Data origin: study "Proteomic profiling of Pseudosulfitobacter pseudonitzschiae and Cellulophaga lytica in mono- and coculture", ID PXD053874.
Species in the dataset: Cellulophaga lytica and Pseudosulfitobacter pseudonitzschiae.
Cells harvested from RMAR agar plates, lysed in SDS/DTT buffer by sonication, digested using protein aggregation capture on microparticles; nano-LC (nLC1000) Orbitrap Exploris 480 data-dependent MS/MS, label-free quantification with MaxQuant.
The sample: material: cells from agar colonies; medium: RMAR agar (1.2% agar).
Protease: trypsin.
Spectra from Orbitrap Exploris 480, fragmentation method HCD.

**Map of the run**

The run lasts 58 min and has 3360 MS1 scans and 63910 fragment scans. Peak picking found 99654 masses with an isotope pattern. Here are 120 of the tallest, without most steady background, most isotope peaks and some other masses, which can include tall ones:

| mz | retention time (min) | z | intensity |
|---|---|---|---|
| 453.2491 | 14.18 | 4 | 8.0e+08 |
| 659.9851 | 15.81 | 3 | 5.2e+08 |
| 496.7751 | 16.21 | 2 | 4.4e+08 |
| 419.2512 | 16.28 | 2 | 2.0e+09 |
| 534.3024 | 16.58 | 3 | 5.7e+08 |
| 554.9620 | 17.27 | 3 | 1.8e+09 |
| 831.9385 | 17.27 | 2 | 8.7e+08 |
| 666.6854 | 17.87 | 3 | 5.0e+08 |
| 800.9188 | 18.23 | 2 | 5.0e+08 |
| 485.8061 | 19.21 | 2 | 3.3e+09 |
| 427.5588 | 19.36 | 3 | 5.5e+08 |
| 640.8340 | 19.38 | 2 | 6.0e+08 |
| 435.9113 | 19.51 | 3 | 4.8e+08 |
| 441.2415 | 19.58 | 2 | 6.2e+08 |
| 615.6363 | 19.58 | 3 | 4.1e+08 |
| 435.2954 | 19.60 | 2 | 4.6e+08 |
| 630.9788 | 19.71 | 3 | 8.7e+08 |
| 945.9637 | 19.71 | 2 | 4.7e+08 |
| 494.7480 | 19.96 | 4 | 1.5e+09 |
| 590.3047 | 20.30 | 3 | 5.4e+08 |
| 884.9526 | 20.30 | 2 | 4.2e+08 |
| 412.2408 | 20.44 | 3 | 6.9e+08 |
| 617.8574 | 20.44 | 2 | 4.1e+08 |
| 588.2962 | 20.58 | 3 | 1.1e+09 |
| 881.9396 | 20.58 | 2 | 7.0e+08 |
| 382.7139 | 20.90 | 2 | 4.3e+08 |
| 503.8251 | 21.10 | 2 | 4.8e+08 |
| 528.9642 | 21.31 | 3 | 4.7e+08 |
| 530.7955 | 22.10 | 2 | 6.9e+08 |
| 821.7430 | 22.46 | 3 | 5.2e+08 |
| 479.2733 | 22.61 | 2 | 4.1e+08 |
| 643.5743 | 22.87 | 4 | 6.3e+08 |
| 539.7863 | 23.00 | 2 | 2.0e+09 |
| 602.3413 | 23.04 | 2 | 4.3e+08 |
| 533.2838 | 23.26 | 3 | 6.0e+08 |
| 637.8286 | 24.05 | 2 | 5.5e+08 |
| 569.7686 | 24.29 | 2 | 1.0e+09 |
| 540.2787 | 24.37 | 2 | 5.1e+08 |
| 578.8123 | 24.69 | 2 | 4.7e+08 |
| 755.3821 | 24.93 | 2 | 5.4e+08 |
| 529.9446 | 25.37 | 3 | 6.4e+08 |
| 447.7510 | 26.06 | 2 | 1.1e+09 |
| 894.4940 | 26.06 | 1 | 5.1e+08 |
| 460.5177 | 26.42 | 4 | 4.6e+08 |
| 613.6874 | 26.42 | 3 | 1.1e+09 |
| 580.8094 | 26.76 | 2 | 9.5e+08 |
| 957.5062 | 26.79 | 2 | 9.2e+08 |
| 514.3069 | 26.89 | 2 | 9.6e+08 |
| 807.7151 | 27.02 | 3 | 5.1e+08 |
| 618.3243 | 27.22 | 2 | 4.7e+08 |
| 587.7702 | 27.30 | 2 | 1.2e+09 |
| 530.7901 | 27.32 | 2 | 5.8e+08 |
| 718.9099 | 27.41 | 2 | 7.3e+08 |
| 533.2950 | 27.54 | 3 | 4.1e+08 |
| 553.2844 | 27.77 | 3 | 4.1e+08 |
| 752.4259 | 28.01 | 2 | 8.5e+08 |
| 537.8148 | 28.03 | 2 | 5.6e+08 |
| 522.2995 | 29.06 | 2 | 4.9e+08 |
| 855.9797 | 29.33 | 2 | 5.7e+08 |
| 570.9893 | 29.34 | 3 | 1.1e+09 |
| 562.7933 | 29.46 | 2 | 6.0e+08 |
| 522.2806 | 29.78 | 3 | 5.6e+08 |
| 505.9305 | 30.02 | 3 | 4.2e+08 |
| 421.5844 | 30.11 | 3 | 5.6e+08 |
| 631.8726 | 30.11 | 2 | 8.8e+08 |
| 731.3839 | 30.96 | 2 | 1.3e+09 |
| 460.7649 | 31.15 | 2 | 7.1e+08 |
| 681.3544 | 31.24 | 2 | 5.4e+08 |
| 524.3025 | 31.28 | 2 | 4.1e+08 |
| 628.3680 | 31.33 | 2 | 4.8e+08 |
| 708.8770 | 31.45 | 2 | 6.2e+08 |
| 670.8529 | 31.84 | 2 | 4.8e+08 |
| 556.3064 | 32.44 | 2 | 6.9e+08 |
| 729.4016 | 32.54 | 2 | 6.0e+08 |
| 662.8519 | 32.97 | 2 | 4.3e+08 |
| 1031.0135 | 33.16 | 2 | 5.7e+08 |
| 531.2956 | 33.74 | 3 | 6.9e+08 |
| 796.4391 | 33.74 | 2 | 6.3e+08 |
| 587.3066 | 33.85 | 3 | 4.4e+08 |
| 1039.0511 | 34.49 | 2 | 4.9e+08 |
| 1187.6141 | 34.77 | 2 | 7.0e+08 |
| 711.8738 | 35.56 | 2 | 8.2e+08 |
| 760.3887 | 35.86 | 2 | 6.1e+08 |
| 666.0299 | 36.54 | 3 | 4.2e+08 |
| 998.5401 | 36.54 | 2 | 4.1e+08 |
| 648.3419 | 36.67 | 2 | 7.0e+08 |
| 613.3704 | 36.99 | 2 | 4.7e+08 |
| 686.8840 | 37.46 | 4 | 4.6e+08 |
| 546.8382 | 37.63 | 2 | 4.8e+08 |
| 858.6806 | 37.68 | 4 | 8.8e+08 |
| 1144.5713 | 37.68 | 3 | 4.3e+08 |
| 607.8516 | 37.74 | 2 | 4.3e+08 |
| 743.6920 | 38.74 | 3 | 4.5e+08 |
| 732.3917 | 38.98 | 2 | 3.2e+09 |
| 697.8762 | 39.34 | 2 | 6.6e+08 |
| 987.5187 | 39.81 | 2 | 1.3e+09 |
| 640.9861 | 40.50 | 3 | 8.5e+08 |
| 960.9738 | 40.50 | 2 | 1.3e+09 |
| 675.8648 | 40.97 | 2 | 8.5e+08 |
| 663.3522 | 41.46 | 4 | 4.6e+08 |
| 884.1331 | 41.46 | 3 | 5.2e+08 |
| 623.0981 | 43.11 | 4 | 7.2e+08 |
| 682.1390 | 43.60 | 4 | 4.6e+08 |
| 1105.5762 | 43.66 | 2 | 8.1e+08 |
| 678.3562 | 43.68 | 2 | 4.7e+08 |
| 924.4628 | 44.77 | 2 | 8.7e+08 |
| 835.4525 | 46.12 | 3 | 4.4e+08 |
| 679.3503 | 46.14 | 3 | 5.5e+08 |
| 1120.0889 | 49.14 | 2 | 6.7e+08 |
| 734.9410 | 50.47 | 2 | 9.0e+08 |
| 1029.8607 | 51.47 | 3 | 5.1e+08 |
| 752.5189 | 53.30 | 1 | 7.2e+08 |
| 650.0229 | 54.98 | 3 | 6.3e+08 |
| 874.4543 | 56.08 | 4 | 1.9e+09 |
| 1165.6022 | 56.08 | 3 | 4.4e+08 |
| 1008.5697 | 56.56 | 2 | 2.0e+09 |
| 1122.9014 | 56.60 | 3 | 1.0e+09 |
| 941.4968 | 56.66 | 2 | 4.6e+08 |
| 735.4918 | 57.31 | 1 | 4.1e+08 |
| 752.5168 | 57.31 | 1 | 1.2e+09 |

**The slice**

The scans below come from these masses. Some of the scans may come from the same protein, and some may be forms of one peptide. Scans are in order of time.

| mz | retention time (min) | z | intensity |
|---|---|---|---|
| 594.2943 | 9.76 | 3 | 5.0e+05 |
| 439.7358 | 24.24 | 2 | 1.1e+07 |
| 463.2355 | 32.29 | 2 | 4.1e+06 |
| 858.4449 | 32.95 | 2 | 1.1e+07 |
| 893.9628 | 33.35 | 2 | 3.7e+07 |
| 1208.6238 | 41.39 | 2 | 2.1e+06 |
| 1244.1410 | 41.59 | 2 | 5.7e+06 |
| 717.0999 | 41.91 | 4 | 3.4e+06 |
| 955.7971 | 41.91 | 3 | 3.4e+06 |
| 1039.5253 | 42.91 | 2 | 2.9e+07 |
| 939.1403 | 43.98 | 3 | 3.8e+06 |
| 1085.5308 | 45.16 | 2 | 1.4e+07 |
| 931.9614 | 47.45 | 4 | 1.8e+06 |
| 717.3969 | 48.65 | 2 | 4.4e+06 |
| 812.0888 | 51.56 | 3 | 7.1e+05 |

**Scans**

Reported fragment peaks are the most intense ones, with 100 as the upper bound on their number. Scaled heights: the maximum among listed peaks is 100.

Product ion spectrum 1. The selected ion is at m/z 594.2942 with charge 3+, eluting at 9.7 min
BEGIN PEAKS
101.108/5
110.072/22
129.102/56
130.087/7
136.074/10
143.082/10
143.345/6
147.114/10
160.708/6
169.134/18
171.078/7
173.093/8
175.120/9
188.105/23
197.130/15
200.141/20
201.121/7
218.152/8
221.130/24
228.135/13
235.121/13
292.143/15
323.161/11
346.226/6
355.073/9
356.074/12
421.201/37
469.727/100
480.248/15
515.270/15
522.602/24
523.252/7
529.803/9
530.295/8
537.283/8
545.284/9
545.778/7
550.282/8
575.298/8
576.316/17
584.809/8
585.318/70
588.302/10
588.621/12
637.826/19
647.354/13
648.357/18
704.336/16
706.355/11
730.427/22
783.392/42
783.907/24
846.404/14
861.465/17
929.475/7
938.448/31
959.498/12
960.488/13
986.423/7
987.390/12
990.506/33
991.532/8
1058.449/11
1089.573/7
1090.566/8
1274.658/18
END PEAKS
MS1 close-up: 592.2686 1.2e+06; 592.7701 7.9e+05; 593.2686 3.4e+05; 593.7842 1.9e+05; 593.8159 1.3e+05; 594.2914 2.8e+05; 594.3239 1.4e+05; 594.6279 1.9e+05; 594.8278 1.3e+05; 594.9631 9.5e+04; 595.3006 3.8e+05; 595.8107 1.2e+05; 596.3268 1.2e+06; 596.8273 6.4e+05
Peptide: NTPGHPSINEQKEMAK 90%
From: Carbohydrate esterase family 2 domain protein (Celly_1916, F0RD38)
Peak assignments:
101.108: imm. K
110.072: imm. H
129.102: y1-H2O
130.087: y1-NH3
147.114: y1
188.105: a2
200.141: y2-H2O
201.121: y2-NH3
218.152: y2
522.602: y14(3+)
545.778: y9(2+)
588.302: precursor-H2O(3+)
588.621: precursor-NH3(3+)
637.826: y11(2+)
706.355: y12(2+)
783.392: y14(2+)
846.404: y7-NH3
1090.566: y9
1274.658: y11

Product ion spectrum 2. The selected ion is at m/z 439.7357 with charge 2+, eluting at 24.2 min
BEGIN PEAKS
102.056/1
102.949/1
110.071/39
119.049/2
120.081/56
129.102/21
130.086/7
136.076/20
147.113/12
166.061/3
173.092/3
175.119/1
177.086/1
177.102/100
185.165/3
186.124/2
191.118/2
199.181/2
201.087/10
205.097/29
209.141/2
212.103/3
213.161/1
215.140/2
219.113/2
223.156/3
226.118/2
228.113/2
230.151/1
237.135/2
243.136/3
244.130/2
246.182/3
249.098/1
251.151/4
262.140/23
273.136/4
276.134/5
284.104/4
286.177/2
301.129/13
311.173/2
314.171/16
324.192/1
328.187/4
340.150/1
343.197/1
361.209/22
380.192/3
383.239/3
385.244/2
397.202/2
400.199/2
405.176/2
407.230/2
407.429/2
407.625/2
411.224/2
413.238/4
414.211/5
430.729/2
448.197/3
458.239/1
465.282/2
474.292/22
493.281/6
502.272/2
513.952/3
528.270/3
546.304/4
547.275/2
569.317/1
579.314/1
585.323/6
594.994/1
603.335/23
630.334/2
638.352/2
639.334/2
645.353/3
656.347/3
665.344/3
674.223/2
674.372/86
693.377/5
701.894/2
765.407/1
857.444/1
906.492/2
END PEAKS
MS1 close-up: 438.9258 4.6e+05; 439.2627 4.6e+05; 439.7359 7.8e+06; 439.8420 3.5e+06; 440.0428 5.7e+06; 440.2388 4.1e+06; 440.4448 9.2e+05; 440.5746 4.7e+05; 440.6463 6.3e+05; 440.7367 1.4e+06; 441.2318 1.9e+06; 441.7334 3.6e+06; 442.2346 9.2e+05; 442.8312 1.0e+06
Peptide: GFAEIVDK 99%
From: Mandelate racemase (Celly_0412, F0RIC1)
Peak assignments:
102.056: imm. E
120.081: imm. F
129.102: y1-H2O
130.086: y1-NH3
147.113: y1
173.092: internal-AE-CO
177.102: a2
185.165: internal-IV-CO
191.118: internal-FA-CO
201.087: internal-AE
205.097: b2
213.161: internal-IV
215.140: internal-EI-CO
219.113: internal-FA
243.136: internal-EI
244.130: y2-H2O
262.140: y2
276.134: b3
314.171: internal-AEI
328.187: internal-IVD
343.197: y3-H2O
361.209: y3
405.176: b4
411.224: y7(2+)
413.238: internal-AEIV
430.729: precursor-H2O(2+)
474.292: y4
585.323: y5-H2O
603.335: y5
674.372: y6

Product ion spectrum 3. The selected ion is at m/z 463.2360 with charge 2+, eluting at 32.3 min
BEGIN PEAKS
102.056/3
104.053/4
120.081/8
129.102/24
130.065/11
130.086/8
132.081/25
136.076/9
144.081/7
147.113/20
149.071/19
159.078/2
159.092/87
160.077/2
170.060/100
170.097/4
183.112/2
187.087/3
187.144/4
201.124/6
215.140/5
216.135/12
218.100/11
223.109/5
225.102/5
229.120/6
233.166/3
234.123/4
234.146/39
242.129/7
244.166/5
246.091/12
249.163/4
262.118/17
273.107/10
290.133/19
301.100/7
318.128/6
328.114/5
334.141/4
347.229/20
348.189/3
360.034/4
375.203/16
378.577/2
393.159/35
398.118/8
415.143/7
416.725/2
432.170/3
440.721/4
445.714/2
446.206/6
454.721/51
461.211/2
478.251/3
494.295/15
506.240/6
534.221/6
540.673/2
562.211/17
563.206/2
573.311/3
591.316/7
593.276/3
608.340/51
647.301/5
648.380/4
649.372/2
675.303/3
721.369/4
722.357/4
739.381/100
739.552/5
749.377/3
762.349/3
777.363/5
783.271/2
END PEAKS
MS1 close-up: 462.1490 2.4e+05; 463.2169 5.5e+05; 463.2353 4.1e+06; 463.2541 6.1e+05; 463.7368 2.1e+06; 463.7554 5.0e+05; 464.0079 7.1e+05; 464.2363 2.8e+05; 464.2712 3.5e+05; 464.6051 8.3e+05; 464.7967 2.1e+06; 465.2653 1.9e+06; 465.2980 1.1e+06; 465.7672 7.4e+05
Peptide: WMNFISK 99%
From: Carbohydrate esterase family 2 domain protein (Celly_1916, F0RD38)
Peak assignments:
104.053: imm. M
120.081: imm. F
129.102: y1-H2O
130.086: y1-NH3
147.113: y1
159.092: imm. W
183.112: internal-IS-H2O
201.124: internal-IS
216.135: y2-H2O
234.123: internal-NF-CO
234.146: y2
246.091: internal-MN
262.118: internal-NF
290.133: a2
318.128: b2
347.229: y3
375.203: internal-NFI
393.159: internal-MNF
415.143: b3-NH3
432.170: b3
454.721: precursor-NH3(2+)
494.295: y4
506.240: internal-MNFI
562.211: b4-NH3
591.316: y5-NH3
608.340: y5
675.303: b5-NH3
721.369: y6-H2O
722.357: y6-NH3
739.381: y6

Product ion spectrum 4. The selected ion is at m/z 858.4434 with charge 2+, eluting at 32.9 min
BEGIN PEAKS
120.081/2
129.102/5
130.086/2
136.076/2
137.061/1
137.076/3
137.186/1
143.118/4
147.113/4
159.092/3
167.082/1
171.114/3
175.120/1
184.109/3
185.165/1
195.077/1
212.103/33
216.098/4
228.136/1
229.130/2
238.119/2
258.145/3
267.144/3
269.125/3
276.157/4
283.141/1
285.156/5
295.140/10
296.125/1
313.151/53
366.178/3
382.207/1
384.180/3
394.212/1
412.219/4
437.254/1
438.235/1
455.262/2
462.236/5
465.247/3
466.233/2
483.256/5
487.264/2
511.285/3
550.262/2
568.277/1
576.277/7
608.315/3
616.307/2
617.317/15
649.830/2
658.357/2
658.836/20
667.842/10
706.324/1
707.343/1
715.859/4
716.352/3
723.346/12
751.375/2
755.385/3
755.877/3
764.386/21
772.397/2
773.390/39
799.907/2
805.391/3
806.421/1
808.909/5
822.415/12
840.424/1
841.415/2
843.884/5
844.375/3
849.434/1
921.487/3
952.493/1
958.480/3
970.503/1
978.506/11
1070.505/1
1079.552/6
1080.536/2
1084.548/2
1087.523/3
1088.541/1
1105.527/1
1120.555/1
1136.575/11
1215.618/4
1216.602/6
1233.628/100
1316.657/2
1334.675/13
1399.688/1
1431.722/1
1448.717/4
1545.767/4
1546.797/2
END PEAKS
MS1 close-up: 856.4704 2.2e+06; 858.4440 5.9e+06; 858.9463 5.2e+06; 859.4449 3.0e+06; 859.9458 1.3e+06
Peptide: VAPNTPGTGVVFNWEK 99%
From: Mandelate racemase (Celly_0412, F0RIC1)
Peak assignments:
120.081: imm. F
129.102: y1-H2O
130.086: y1-NH3
143.118: a2
147.113: y1
159.092: imm. W
171.114: b2
184.109: internal-PN-CO
212.103: internal-PN
216.098: internal-NT
258.145: y2-H2O
276.157: y2
283.141: internal-APN
295.140: internal-PNT-H2O
313.151: internal-PNT
382.207: b4
412.219: internal-PGTGV
455.262: a5
462.236: y3
465.247: b5-H2O
466.233: b5-NH3
483.256: b5
511.285: internal-PGTGVV
568.277: internal-PNTPGT
576.277: y4
608.315: y11-H2O(2+)
617.317: y11(2+)
658.836: y12-H2O(2+)
667.842: y12(2+)
706.324: y5-NH3
715.859: y13-H2O(2+)
716.352: y13-NH3(2+)
723.346: y5
764.386: y14-H2O(2+)
773.390: y14(2+)
799.907: y15-H2O(2+)
805.391: y6-NH3
808.909: y15(2+)
822.415: y6
849.434: precursor-H2O(2+)
921.487: y7
978.506: y8
1079.552: y9
1136.575: y10
1215.618: y11-H2O
1216.602: y11-NH3
1233.628: y11
1316.657: y12-H2O
1334.675: y12
1448.717: y13
1545.767: y14

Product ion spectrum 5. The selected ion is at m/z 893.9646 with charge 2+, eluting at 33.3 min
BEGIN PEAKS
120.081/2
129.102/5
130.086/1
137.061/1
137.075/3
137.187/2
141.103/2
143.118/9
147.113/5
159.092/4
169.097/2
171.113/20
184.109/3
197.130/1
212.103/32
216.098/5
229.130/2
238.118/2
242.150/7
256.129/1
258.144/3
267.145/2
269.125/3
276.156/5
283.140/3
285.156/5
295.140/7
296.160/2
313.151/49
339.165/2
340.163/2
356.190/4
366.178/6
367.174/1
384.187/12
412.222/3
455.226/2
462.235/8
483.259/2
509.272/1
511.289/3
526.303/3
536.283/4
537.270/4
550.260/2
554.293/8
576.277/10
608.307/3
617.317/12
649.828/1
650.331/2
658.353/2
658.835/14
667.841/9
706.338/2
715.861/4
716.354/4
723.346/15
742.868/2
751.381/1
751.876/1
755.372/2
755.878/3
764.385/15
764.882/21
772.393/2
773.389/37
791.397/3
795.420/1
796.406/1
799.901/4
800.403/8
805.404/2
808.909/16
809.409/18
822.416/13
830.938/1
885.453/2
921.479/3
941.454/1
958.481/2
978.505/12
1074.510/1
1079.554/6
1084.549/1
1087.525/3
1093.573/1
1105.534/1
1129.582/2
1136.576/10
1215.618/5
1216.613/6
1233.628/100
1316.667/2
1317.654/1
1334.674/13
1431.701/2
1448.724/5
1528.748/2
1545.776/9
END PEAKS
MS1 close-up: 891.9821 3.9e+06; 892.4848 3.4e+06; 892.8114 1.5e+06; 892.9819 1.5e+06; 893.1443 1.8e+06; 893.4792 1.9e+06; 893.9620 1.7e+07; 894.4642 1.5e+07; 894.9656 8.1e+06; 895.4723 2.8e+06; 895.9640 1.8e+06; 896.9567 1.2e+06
Relative to scan 4, the neutral mass is about 71.04 Da heavier. The peaks in common include scan 4's y11, y11(2+), y12, y12(2+), y13, y14, y14(2+) and y15(2+). Moved by the same mass: scan 4's b2 to 242.150 (b3 here), b5 to 554.293 (b6 here).
Peptide: AVAPNTPGTGVVFNWEK 99%
From: Mandelate racemase (Celly_0412, F0RIC1)
Peak assignments:
120.081: imm. F
129.102: y1-H2O
130.086: y1-NH3
141.103: internal-AP-CO
143.118: a2
147.113: y1
159.092: imm. W
169.097: internal-AP
171.113: b2
184.109: internal-PN-CO
212.103: internal-PN
216.098: internal-NT
238.118: internal-TPG-H2O
242.150: b3
256.129: internal-TPG
258.144: y2-H2O
276.156: y2
283.140: internal-APN
295.140: internal-PNT-H2O
313.151: internal-PNT
384.187: internal-APNT
412.222: internal-PGTGV
462.235: y3
511.289: internal-PGTGVV
536.283: b6-H2O
537.270: b6-NH3
554.293: b6
576.277: y4
608.307: y11-H2O(2+)
617.317: y11(2+)
658.835: y12-H2O(2+)
667.841: y12(2+)
715.861: y13-H2O(2+)
716.354: y13-NH3(2+)
723.346: y5
764.385: y14-H2O(2+)
764.882: y14-NH3(2+)
773.389: y14(2+)
799.901: y15-H2O(2+)
808.909: y15(2+)
809.409: b9
822.416: y6
885.453: precursor-NH3(2+)
921.479: y7
978.505: y8
1079.554: y9
1136.576: y10
1215.618: y11-H2O
1216.613: y11-H2O iso1
1233.628: y11
1316.667: y12-H2O
1317.654: y12-NH3
1334.674: y12
1431.701: y13-NH3
1448.724: y13
1528.748: y14-NH3
1545.776: y14

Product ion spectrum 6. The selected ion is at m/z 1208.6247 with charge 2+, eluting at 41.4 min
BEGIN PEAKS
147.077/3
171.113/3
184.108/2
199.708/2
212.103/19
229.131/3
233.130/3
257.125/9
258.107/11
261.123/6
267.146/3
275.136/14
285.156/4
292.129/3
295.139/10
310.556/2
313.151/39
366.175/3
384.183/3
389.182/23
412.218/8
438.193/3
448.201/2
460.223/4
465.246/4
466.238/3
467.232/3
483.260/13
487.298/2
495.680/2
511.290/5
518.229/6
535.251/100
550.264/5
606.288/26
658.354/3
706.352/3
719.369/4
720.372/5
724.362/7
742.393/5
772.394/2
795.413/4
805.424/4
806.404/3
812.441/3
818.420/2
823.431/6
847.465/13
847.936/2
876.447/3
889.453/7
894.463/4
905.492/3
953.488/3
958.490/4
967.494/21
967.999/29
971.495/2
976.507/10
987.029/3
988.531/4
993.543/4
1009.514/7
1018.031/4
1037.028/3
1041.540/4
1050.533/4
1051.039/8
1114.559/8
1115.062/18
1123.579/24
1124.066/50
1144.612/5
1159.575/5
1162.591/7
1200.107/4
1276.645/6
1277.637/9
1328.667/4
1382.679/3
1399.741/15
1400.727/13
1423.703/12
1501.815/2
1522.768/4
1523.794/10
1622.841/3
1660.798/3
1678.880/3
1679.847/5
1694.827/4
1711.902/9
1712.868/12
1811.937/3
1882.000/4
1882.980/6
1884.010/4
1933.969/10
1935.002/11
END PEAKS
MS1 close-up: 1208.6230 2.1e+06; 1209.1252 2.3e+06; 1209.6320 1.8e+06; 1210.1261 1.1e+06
Compared with scan 4, this peptide measures about 700.36 Da heavier. The peaks in common include scan 4's b2 and b5. Moved by the same mass: that scan's y1 to 847.465 (y7 here), y2 to 976.507 (y8 here), y3 to 1162.591 (y9 here), y4 to 1276.645 (y10 here), y5 to 1423.703 (y11 here).
Peptide: VAPNTPGTGVVFNWEKLAPYQQ 99%
From: Mandelate racemase (Celly_0412, F0RIC1)
Peak assignments:
147.077: y1
171.113: b2
184.108: internal-PN-CO
212.103: internal-PN
233.130: internal-PY-CO
257.125: y2-H2O
258.107: y2-NH3
261.123: internal-PY
275.136: y2
292.129: internal-YQ
295.139: internal-PNT-H2O
313.151: internal-PNT
389.182: internal-PYQ
412.218: internal-PGTGV
438.193: y3
448.201: internal-FNW
460.223: internal-APYQ
465.246: b5-H2O
466.238: b5-NH3
483.260: b5
511.290: internal-PGTGVV
518.229: y4-NH3
535.251: y4
606.288: y5
719.369: y6
720.372: b8-H2O
795.413: b9
847.465: y7
876.447: b10-H2O
894.463: b10
958.490: y8-H2O
967.494: y17(2+)
967.999: y17(2+) iso1
976.507: y8
993.543: b11
1009.514: y18-NH3(2+)
1018.031: y18(2+)
1114.559: y20-H2O(2+)
1115.062: y20-NH3(2+)
1123.579: y20(2+)
1162.591: y9
1200.107: precursor-NH3(2+)
1276.645: y10
1423.703: y11
1522.768: y12
1678.880: y14
1679.847: b16-H2O
1882.000: b18
1933.969: y17

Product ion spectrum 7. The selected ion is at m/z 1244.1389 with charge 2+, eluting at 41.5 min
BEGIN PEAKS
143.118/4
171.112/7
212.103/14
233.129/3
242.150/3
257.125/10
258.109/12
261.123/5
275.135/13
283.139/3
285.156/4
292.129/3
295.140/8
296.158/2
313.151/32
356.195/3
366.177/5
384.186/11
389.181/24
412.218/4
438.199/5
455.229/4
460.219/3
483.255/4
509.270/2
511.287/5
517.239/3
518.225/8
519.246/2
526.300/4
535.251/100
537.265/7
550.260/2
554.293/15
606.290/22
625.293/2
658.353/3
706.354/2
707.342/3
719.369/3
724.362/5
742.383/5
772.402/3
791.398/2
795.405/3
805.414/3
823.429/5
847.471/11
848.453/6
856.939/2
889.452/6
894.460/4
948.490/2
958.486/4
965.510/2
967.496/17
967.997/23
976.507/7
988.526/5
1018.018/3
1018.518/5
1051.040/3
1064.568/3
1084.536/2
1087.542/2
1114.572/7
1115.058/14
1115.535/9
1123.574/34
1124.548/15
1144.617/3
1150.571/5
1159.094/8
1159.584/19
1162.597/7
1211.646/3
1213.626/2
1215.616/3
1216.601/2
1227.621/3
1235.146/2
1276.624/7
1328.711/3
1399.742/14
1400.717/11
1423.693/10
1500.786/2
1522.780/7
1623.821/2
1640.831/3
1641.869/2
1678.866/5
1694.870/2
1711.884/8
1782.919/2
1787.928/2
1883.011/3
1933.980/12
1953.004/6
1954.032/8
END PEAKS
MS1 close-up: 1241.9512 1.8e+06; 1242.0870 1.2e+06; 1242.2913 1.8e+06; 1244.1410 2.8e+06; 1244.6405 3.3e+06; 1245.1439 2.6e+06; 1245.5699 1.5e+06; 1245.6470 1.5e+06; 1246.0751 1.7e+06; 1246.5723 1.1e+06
Against scan 6, the neutral mass is about 71.03 Da heavier. The peaks in common include that scan's y10, y11, y12, y14, y17, y17(2+), y18(2+) and y20(2+). Moved by the same mass: that scan's b5 to 554.293 (b6 here), b10 to 965.510 (b11 here), b11 to 1064.568 (b12 here), b18 to 1953.004 (b19 here).
Peptide: AVAPNTPGTGVVFNWEKLAPYQQ 99%
From: Mandelate racemase (Celly_0412, F0RIC1)
Peak assignments:
143.118: a2
171.112: b2
212.103: internal-PN
233.129: internal-PY-CO
242.150: b3
257.125: y2-H2O
258.109: y2-NH3
261.123: internal-PY
275.135: y2
283.139: internal-APN
292.129: internal-YQ
295.140: internal-PNT-H2O
313.151: internal-PNT
384.186: internal-APNT
389.181: internal-PYQ
412.218: internal-PGTGV
438.199: y3
460.219: internal-APYQ
511.287: internal-PGTGVV
517.239: y4-H2O
518.225: y4-NH3
526.300: a6
535.251: y4
537.265: b6-NH3
554.293: b6
606.290: y5
719.369: y6
791.398: b9-H2O
847.471: y7
948.490: b11-NH3
958.486: y8-H2O
965.510: b11
967.496: y17(2+)
967.997: b19-H2O(2+)
976.507: y8
1018.018: y18(2+)
1018.518: y18(2+) iso1
1064.568: b12
1114.572: y20-H2O(2+)
1115.058: y20-NH3(2+)
1123.574: y20(2+)
1150.571: y21-NH3(2+)
1159.094: y21(2+)
1162.597: y9
1211.646: b13
1235.146: precursor-H2O(2+)
1276.624: y10
1423.693: y11
1522.780: y12
1640.831: b16
1678.866: y14
1933.980: y17
1953.004: b19

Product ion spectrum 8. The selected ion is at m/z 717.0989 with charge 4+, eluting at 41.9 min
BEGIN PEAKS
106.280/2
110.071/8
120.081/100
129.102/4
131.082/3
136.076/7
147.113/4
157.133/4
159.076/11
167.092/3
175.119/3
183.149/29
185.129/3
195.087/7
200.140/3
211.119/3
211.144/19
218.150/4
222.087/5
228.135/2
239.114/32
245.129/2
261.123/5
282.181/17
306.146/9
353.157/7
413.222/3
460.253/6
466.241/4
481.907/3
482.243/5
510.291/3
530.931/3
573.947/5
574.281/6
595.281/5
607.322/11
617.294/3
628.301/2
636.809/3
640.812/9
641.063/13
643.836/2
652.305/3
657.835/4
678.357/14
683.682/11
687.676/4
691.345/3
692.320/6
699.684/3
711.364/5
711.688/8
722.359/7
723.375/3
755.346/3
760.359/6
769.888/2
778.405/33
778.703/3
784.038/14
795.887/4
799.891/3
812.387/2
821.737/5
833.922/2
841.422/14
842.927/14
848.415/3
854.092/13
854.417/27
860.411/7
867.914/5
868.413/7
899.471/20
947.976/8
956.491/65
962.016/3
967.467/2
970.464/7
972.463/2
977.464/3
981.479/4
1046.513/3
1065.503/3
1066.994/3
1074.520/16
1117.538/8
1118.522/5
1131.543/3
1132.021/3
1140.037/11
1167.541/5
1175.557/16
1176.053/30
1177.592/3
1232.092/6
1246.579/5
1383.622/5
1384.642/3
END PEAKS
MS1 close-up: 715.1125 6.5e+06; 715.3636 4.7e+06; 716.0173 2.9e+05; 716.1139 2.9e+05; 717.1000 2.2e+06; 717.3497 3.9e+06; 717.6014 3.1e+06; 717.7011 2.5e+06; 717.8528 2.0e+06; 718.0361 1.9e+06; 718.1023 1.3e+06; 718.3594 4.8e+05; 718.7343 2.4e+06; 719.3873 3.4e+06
Peptide: TGFPLAMGENLHTIHEFEYAFNQAK 99%
From: Mandelate racemase (Celly_0412, F0RIC1)
Peak assignments:
110.071: imm. H
120.081: imm. F
129.102: y1-H2O
131.082: a2
136.076: imm. Y
147.113: y1
159.076: b2
200.140: y2-H2O
218.150: y2
282.181: internal-PLA
306.146: b3
413.222: internal-PLAM
460.253: y4
466.241: internal-NLHT
607.322: y5
640.812: y22(4+)
641.063: y22(4+) iso1
678.357: y6
692.320: y11(2+)
760.359: y19(3+)
784.038: y20(3+)
821.737: y21(3+)
841.422: y7
854.092: y22(3+)
867.914: y14(2+)
868.413: y14(2+) iso1
970.464: y8
972.463: y16-H2O(2+)
981.479: y16(2+)
1065.503: y18-H2O(2+)
1074.520: y18(2+)
1117.538: y9
1131.543: b11
1140.037: y19(2+)
1175.557: y20(2+)
1176.053: y20(2+) iso1
1232.092: y21(2+)
1246.579: y10
1383.622: y11

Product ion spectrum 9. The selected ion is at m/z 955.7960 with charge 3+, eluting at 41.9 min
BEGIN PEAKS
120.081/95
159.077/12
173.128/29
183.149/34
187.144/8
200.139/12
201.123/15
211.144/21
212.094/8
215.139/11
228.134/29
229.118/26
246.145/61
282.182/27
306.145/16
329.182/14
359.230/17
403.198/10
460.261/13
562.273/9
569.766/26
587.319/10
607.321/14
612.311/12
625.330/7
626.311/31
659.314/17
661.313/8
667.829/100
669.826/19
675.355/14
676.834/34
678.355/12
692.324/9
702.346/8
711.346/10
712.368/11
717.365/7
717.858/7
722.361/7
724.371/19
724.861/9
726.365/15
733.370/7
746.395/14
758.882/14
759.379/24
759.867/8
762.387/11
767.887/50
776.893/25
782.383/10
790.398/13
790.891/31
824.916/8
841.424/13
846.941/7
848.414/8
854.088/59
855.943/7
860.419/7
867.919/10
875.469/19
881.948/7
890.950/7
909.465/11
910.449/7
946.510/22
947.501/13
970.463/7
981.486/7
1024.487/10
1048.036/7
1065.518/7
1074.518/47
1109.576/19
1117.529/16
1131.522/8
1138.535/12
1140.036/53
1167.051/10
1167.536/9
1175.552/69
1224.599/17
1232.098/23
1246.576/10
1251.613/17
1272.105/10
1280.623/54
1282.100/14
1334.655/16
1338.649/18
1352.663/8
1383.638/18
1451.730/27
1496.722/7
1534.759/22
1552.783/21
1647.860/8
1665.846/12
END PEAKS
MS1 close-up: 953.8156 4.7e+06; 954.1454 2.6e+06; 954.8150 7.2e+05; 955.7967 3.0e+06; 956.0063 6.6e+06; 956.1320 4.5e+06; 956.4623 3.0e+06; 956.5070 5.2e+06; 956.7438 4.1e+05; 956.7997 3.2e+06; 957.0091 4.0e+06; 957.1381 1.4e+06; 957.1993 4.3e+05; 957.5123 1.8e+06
The same neutral mass as scan 8, at another charge and at about the same time. Shared peaks include scan 8's y11(2+), y14(2+), y16(2+), y18(2+), y19(2+), y20(2+), y21(2+) and y22(3+).
Peptide: TGFPLAMGENLHTIHEFEYAFNQAK 99%
From: Mandelate racemase (Celly_0412, F0RIC1)
Peak assignments:
120.081: imm. F
159.077: b2
200.139: y2-H2O
201.123: y2-NH3
282.182: internal-PLA
306.145: b3
329.182: y3-NH3
403.198: b4
587.319: b6
607.321: y5
678.355: y6
692.324: y11(2+)
733.370: b14-NH3(2+)
841.424: y7
854.088: y22(3+)
867.919: y14(2+)
970.463: y8
981.486: y16(2+)
1065.518: y18-H2O(2+)
1074.518: y18(2+)
1117.529: y9
1131.522: y19-NH3(2+)
1140.036: y19(2+)
1167.051: y20-NH3(2+)
1175.552: y20(2+)
1232.098: y21(2+)
1246.576: y10
1272.105: y22-NH3(2+)
1280.623: y22(2+)
1383.638: y11
1496.722: y12
Likely also present: SLPNNVHLAYDNLTINI (2+, m/z 956.01): y2 246.145, y3 359.230, b6 625.330, b7 762.387, b9 946.510, b10 1109.576, b11 1224.599, b12 1338.649, b13 1451.730, b14 1552.783

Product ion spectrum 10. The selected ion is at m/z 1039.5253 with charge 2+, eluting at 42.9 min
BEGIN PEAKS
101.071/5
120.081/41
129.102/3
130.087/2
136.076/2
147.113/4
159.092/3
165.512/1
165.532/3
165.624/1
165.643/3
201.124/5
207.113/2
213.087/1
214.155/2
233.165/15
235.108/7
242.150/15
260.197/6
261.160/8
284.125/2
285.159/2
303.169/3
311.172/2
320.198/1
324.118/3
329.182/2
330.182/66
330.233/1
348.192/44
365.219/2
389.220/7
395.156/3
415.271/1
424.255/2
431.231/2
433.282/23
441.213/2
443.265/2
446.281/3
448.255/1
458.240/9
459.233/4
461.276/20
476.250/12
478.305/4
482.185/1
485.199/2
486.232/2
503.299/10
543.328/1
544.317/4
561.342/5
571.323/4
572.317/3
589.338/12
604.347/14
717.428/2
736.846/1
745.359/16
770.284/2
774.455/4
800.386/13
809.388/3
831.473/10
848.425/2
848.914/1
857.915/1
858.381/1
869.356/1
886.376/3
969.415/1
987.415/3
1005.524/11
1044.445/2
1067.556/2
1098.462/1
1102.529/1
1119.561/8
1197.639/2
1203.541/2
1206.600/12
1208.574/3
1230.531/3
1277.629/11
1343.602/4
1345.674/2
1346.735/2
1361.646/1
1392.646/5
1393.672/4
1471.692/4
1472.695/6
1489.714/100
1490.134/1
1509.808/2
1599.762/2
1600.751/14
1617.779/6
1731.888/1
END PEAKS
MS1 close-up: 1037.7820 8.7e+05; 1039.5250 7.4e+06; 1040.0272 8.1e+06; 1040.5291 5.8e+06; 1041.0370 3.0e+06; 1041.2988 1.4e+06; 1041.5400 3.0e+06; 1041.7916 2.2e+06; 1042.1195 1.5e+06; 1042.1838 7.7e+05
Peptide: LSFIQPDASNC[+71.0371]GGITGWLK 90%
From: Mandelate racemase (Celly_0412, F0RIC1)
Peak assignments:
101.071: imm. Q
120.081: imm. F
129.102: y1-H2O
130.087: y1-NH3
147.113: y1
159.092: imm. W
201.124: b2
207.113: internal-SF-CO
213.087: internal-PD
214.155: internal-IQ-CO
233.165: internal-FI-CO
235.108: internal-SF
242.150: internal-IQ
260.197: y2
261.160: internal-FI
284.125: internal-PDA
320.198: a3
329.182: internal-GGIT
330.182: b3-H2O
348.192: b3
389.220: internal-FIQ
433.282: a4
443.265: b4-H2O
446.281: y3
458.240: internal-ITGW
461.276: b4
476.250: internal-SFIQ
485.199: internal-PDASN
503.299: y4
561.342: a5
571.323: b5-H2O
589.338: b5
604.347: y5
717.428: y6
736.846: y14-NH3(2+)
745.359: y14(2+)
774.455: y7
800.386: y15-H2O(2+)
809.388: y15(2+)
831.473: y8
1005.524: y9
1102.529: y10-NH3
1119.561: y10
1206.600: y11
1277.629: y12
1343.602: b13-H2O
1392.646: y13
1471.692: y14-H2O
1472.695: y14-NH3
1489.714: y14
1599.762: y15-H2O
1600.751: y15-NH3
1617.779: y15

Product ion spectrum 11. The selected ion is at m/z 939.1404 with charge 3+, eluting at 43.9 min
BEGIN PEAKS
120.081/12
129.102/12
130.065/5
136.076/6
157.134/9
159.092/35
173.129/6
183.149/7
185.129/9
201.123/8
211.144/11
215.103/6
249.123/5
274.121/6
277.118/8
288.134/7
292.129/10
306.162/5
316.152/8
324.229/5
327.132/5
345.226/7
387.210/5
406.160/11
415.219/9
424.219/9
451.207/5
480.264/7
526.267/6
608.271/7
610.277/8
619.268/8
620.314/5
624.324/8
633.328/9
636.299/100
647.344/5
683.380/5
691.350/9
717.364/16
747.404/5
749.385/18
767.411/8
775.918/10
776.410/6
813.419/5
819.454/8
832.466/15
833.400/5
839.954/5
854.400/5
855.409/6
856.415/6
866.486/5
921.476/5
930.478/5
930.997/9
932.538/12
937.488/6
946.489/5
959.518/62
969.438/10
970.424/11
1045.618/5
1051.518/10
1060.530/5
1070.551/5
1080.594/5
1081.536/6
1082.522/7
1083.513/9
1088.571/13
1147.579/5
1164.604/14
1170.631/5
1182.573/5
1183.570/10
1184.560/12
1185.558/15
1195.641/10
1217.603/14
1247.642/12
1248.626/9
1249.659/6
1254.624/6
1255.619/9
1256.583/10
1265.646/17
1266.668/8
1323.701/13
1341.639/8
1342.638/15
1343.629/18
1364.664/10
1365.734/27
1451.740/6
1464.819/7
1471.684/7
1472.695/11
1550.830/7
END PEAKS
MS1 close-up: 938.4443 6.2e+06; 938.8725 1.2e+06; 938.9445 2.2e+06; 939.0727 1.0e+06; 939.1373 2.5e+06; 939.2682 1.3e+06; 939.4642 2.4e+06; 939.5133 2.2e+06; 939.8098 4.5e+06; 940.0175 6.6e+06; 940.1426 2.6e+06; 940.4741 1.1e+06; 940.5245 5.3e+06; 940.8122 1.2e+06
Peptide: AIEGFKQYNITWFEEPIIPDNYK 99%
From: Mandelate racemase (Celly_0412, F0RIC1)
Peak assignments:
120.081: imm. F
129.102: y1-H2O
136.076: imm. Y
157.134: a2
159.092: imm. W
183.149: internal-PI-CO
185.129: b2
211.144: internal-PI
249.123: internal-FE-CO
277.118: internal-FE
288.134: internal-TW
292.129: internal-QY
324.229: internal-PII
327.132: internal-PDN
406.160: internal-FEE
424.219: y3
480.264: y8(2+)
526.267: b9(2+)
619.268: y5-NH3
624.324: b11-H2O(2+)
633.328: b11(2+)
636.299: y5
717.364: b12-H2O(2+)
749.385: y6
855.409: b14-H2O(2+)
937.488: b8
959.518: y8
1051.518: b9
1070.551: y9-H2O
1081.536: b18-H2O(2+)
1088.571: y9
1147.579: b10-NH3
1164.604: b10
1217.603: y10
1247.642: b11-H2O
1248.626: b11-NH3
1265.646: b11
1364.664: y11
1451.740: b12
Likely also present: DVLGGIDYILKANYPAR (2+, m/z 939.51): b2 215.103, y5 620.314, y6 691.350, b8 833.400, b9 946.489, y9 1045.618, y11 1323.701, y14 1550.830

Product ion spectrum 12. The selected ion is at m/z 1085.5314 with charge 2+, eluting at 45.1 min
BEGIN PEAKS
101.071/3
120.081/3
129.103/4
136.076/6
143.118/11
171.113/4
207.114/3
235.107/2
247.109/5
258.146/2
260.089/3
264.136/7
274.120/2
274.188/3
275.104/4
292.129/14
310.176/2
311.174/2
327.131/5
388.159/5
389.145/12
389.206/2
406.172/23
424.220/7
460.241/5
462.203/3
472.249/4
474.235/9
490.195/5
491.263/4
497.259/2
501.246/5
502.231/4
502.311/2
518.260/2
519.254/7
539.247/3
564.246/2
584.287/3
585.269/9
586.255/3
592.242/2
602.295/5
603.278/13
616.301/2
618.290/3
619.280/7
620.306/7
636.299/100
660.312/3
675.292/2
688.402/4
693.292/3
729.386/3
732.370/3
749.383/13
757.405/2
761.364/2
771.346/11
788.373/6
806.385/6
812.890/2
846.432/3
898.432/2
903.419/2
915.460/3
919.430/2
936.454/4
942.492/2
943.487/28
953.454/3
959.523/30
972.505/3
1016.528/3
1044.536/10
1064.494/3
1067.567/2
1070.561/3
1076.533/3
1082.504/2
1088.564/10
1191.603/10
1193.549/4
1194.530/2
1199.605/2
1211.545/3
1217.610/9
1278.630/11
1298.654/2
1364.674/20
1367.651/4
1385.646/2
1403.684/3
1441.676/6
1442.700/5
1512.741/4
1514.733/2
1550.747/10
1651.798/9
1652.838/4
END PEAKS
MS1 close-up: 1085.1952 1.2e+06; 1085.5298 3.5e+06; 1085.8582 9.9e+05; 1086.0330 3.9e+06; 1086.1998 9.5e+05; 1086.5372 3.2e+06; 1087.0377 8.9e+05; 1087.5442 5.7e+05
Against scan 11, this peptide measures about 645.35 Da lighter. Shared peaks include scan 11's y3, y5, y6, y8, y9, y10 and y11. Shifted by that mass: scan 11's b8 to 292.129 (b2 here), b9 to 406.172 (b3 here), b10 to 519.254 (b4 here), b11 to 620.306 (b5 here), b12 to 806.385 (b6 here).
Peptide: QYNITWFEEPIIPDNYK 99%
From: Mandelate racemase (Celly_0412, F0RIC1)
Peak assignments:
101.071: a1
120.081: imm. F
129.103: y1-H2O
136.076: imm. Y
264.136: a2
274.120: b2-H2O
275.104: b2-NH3
292.129: b2
310.176: y2
327.131: internal-PDN
388.159: b3-H2O
389.145: b3-NH3
406.172: b3
424.220: y3
490.195: internal-PDNY
491.263: a4
501.246: b4-H2O
502.231: b4-NH3
519.254: b4
539.247: y4
564.246: internal-TWFE
592.242: internal-WFEE
602.295: b5-H2O
603.278: b5-NH3
618.290: y5-H2O
619.280: y5-NH3
620.306: b5
636.299: y5
749.383: y6
788.373: b6-H2O
806.385: b6
942.492: y8-NH3
953.454: b7
959.523: y8
1064.494: b8-H2O
1070.561: y9-H2O
1076.533: precursor-H2O(2+)
1082.504: b8
1088.564: y9
1199.605: y10-H2O
1211.545: b9
1217.610: y10
1364.674: y11
1550.747: y12
1651.798: y13

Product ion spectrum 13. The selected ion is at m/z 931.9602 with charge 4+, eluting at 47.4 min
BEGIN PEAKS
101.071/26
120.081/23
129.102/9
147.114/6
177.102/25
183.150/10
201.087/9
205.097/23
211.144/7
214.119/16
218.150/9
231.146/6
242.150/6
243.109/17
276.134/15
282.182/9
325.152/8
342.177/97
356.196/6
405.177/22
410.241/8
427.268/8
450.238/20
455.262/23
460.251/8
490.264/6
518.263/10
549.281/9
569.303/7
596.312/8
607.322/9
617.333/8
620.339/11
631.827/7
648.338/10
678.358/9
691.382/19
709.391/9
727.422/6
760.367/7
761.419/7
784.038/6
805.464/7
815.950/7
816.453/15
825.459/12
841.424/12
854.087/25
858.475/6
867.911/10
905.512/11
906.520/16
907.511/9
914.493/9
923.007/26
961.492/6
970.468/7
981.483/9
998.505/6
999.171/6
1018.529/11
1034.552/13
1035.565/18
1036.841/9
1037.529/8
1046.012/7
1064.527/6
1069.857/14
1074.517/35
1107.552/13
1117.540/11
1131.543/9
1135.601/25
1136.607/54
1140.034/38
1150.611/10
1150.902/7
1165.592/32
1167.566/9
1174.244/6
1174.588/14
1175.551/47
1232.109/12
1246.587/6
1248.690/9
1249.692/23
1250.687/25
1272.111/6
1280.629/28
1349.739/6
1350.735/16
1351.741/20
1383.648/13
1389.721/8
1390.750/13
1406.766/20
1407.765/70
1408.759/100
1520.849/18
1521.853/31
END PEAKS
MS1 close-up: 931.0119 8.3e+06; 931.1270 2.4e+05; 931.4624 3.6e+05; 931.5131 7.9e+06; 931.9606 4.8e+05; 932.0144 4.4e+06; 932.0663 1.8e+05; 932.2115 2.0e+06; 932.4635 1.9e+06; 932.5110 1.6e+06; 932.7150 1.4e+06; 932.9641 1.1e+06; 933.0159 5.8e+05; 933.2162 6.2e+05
Relative to scan 8, this peptide measures about 859.45 Da heavier. The peaks in common include scan 8's y16(2+), y18(2+), y19(2+), y19(3+), y20(2+), y20(3+), y21(2+) and y22(3+). Moved by the same mass: that scan's b2 to 1018.529 (b10 here), b3 to 1165.592 (b11 here).
Peptide: GFAEIVDKTGFPLAMGENLHTIHEFEYAFNQAK 99%
From: Mandelate racemase (Celly_0412, F0RIC1)
Peak assignments:
101.071: imm. Q
120.081: imm. F
129.102: y1-H2O
147.114: y1
177.102: a2
205.097: b2
218.150: y2
276.134: b3
282.182: internal-PLA
405.177: b4
460.251: y4
490.264: a5
518.263: b5
607.322: y5
617.333: b6
631.827: b12(2+)
678.358: y6
760.367: y19(3+)
784.038: y20(3+)
841.424: y7
854.087: y22(3+)
867.911: y14(2+)
961.492: b9
970.468: y8
981.483: y16(2+)
998.505: y26(3+)
1018.529: b10
1036.841: y27(3+)
1046.012: y17(2+)
1064.527: b20(2+)
1069.857: y28(3+)
1074.517: y18(2+)
1107.552: y29(3+)
1117.540: y9
1140.034: y19(2+)
1165.592: b11
1174.244: y31(3+)
1174.588: y31(3+) iso1
1175.551: y20(2+)
1232.109: y21(2+)
1246.587: y10
1272.111: y22-NH3(2+)
1280.629: y22(2+)
1383.648: y11
Likely also present: VNQIGTLTETIAAVTMAK (2+, m/z 931.01): b2 214.119, b3 342.177, y4 450.238, b4 455.262, y7 691.382, y9 905.512, y10 1034.552, y11 1135.601, y12 1248.690, y13 1349.739, y14 1406.766

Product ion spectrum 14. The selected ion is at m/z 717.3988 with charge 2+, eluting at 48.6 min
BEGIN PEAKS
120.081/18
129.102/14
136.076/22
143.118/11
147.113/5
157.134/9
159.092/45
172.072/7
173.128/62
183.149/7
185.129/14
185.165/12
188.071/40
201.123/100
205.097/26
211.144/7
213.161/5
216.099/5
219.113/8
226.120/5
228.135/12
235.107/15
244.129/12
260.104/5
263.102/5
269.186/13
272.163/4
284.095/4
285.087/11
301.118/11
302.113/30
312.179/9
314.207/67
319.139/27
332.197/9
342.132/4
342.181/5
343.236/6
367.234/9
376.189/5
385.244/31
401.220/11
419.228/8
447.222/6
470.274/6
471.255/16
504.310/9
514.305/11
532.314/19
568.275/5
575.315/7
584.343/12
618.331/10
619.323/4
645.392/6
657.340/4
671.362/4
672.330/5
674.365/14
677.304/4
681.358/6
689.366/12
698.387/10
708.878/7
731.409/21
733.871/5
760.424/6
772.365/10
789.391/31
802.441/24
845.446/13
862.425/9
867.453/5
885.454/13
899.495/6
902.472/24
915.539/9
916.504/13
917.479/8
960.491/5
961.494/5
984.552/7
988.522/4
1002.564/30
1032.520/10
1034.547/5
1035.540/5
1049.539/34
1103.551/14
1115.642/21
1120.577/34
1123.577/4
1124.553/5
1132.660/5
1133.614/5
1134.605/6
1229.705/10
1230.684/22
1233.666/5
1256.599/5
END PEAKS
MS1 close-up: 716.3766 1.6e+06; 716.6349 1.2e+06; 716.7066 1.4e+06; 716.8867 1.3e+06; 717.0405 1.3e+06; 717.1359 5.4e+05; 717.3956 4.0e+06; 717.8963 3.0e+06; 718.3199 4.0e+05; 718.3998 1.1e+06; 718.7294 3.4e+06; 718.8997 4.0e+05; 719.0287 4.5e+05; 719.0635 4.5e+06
Peptide: SLIAFIDKNINW 90%
From: Carbohydrate esterase family 2 domain protein (Celly_1916, F0RD38)
Peak assignments:
120.081: imm. F
157.134: internal-IA-CO
159.092: imm. W
173.128: a2
185.129: internal-IA
201.123: b2
205.097: y1
219.113: internal-AF
228.135: internal-NI
244.129: internal-DK
302.113: y2-NH3
314.207: b3
319.139: y2
332.197: internal-IAF
367.234: b4-H2O
376.189: internal-FID
385.244: b4
447.222: internal-AFID
470.274: internal-KNIN
471.255: internal-IDKN
514.305: b5-H2O
532.314: b5
645.392: b6
657.340: y5-NH3
674.365: y5
708.878: precursor-NH3(2+)
760.424: b7
772.365: y6-NH3
789.391: y6
885.454: y7-NH3
902.472: y7
984.552: b9-H2O
1002.564: b9
1032.520: y8-NH3
1049.539: y8
1103.551: y9-NH3
1115.642: b10
1120.577: y9
1233.666: y10

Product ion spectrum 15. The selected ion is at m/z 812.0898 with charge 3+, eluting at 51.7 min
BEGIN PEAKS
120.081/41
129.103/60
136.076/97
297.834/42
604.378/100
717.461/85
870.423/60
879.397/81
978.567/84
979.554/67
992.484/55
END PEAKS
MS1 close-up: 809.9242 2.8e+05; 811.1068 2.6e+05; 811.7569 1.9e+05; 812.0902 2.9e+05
Peptide: KPEDDFFITAYQNFITSLRK with an M+1 precursor 90%
From: Carbohydrate esterase family 2 domain protein (Celly_1916, F0RD38)
Peak assignments:
120.081: imm. F
129.103: y1-H2O
136.076: imm. Y
604.378: y5
717.461: y6
879.397: b7
978.567: y8
992.484: b8

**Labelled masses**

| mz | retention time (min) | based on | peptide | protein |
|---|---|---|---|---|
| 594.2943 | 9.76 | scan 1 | NTPGHPSINEQKEMAK | Carbohydrate esterase family 2 domain protein (F0RD38) |
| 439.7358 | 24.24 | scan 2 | GFAEIVDK | Mandelate racemase (F0RIC1) |
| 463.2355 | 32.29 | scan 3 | WMNFISK | Carbohydrate esterase family 2 domain protein (F0RD38) |
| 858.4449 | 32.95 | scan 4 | VAPNTPGTGVVFNWEK | Mandelate racemase (F0RIC1) |
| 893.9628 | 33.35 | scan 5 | AVAPNTPGTGVVFNWEK | Mandelate racemase (F0RIC1) |
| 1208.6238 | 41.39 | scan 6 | VAPNTPGTGVVFNWEKLAPYQQ | Mandelate racemase (F0RIC1) |
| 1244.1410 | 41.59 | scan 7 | AVAPNTPGTGVVFNWEKLAPYQQ | Mandelate racemase (F0RIC1) |
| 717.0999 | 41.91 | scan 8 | TGFPLAMGENLHTIHEFEYAFNQAK | Mandelate racemase (F0RIC1) |
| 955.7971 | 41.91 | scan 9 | TGFPLAMGENLHTIHEFEYAFNQAK | Mandelate racemase (F0RIC1) |
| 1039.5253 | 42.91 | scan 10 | LSFIQPDASNC[+71.0371]GGITGWLK | Mandelate racemase (F0RIC1) |
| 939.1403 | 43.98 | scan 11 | AIEGFKQYNITWFEEPIIPDNYK | Mandelate racemase (F0RIC1) |
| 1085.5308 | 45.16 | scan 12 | QYNITWFEEPIIPDNYK | Mandelate racemase (F0RIC1) |
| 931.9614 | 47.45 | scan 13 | GFAEIVDKTGFPLAMGENLHTIHEFEYAFNQAK | Mandelate racemase (F0RIC1) |
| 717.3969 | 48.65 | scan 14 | SLIAFIDKNINW | Carbohydrate esterase family 2 domain protein (F0RD38) |
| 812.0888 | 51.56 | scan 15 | KPEDDFFITAYQNFITSLRK with an M+1 precursor | Carbohydrate esterase family 2 domain protein (F0RD38) |

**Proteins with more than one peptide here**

- Scans 1, 3, 14 and 15: 4 peptides of Carbohydrate esterase family 2 domain protein (Celly_1916, F0RD38). These scans cover residues 267-286, 309-315 and 334-361 of its 361 residues.
- Scans 2, 4, 5, 6, 7, 8, 9, 10, 11, 12 and 13: 10 peptides of Mandelate racemase (Celly_0412, F0RIC1). These scans cover residues 211-285 and 341-363 of its 363 residues.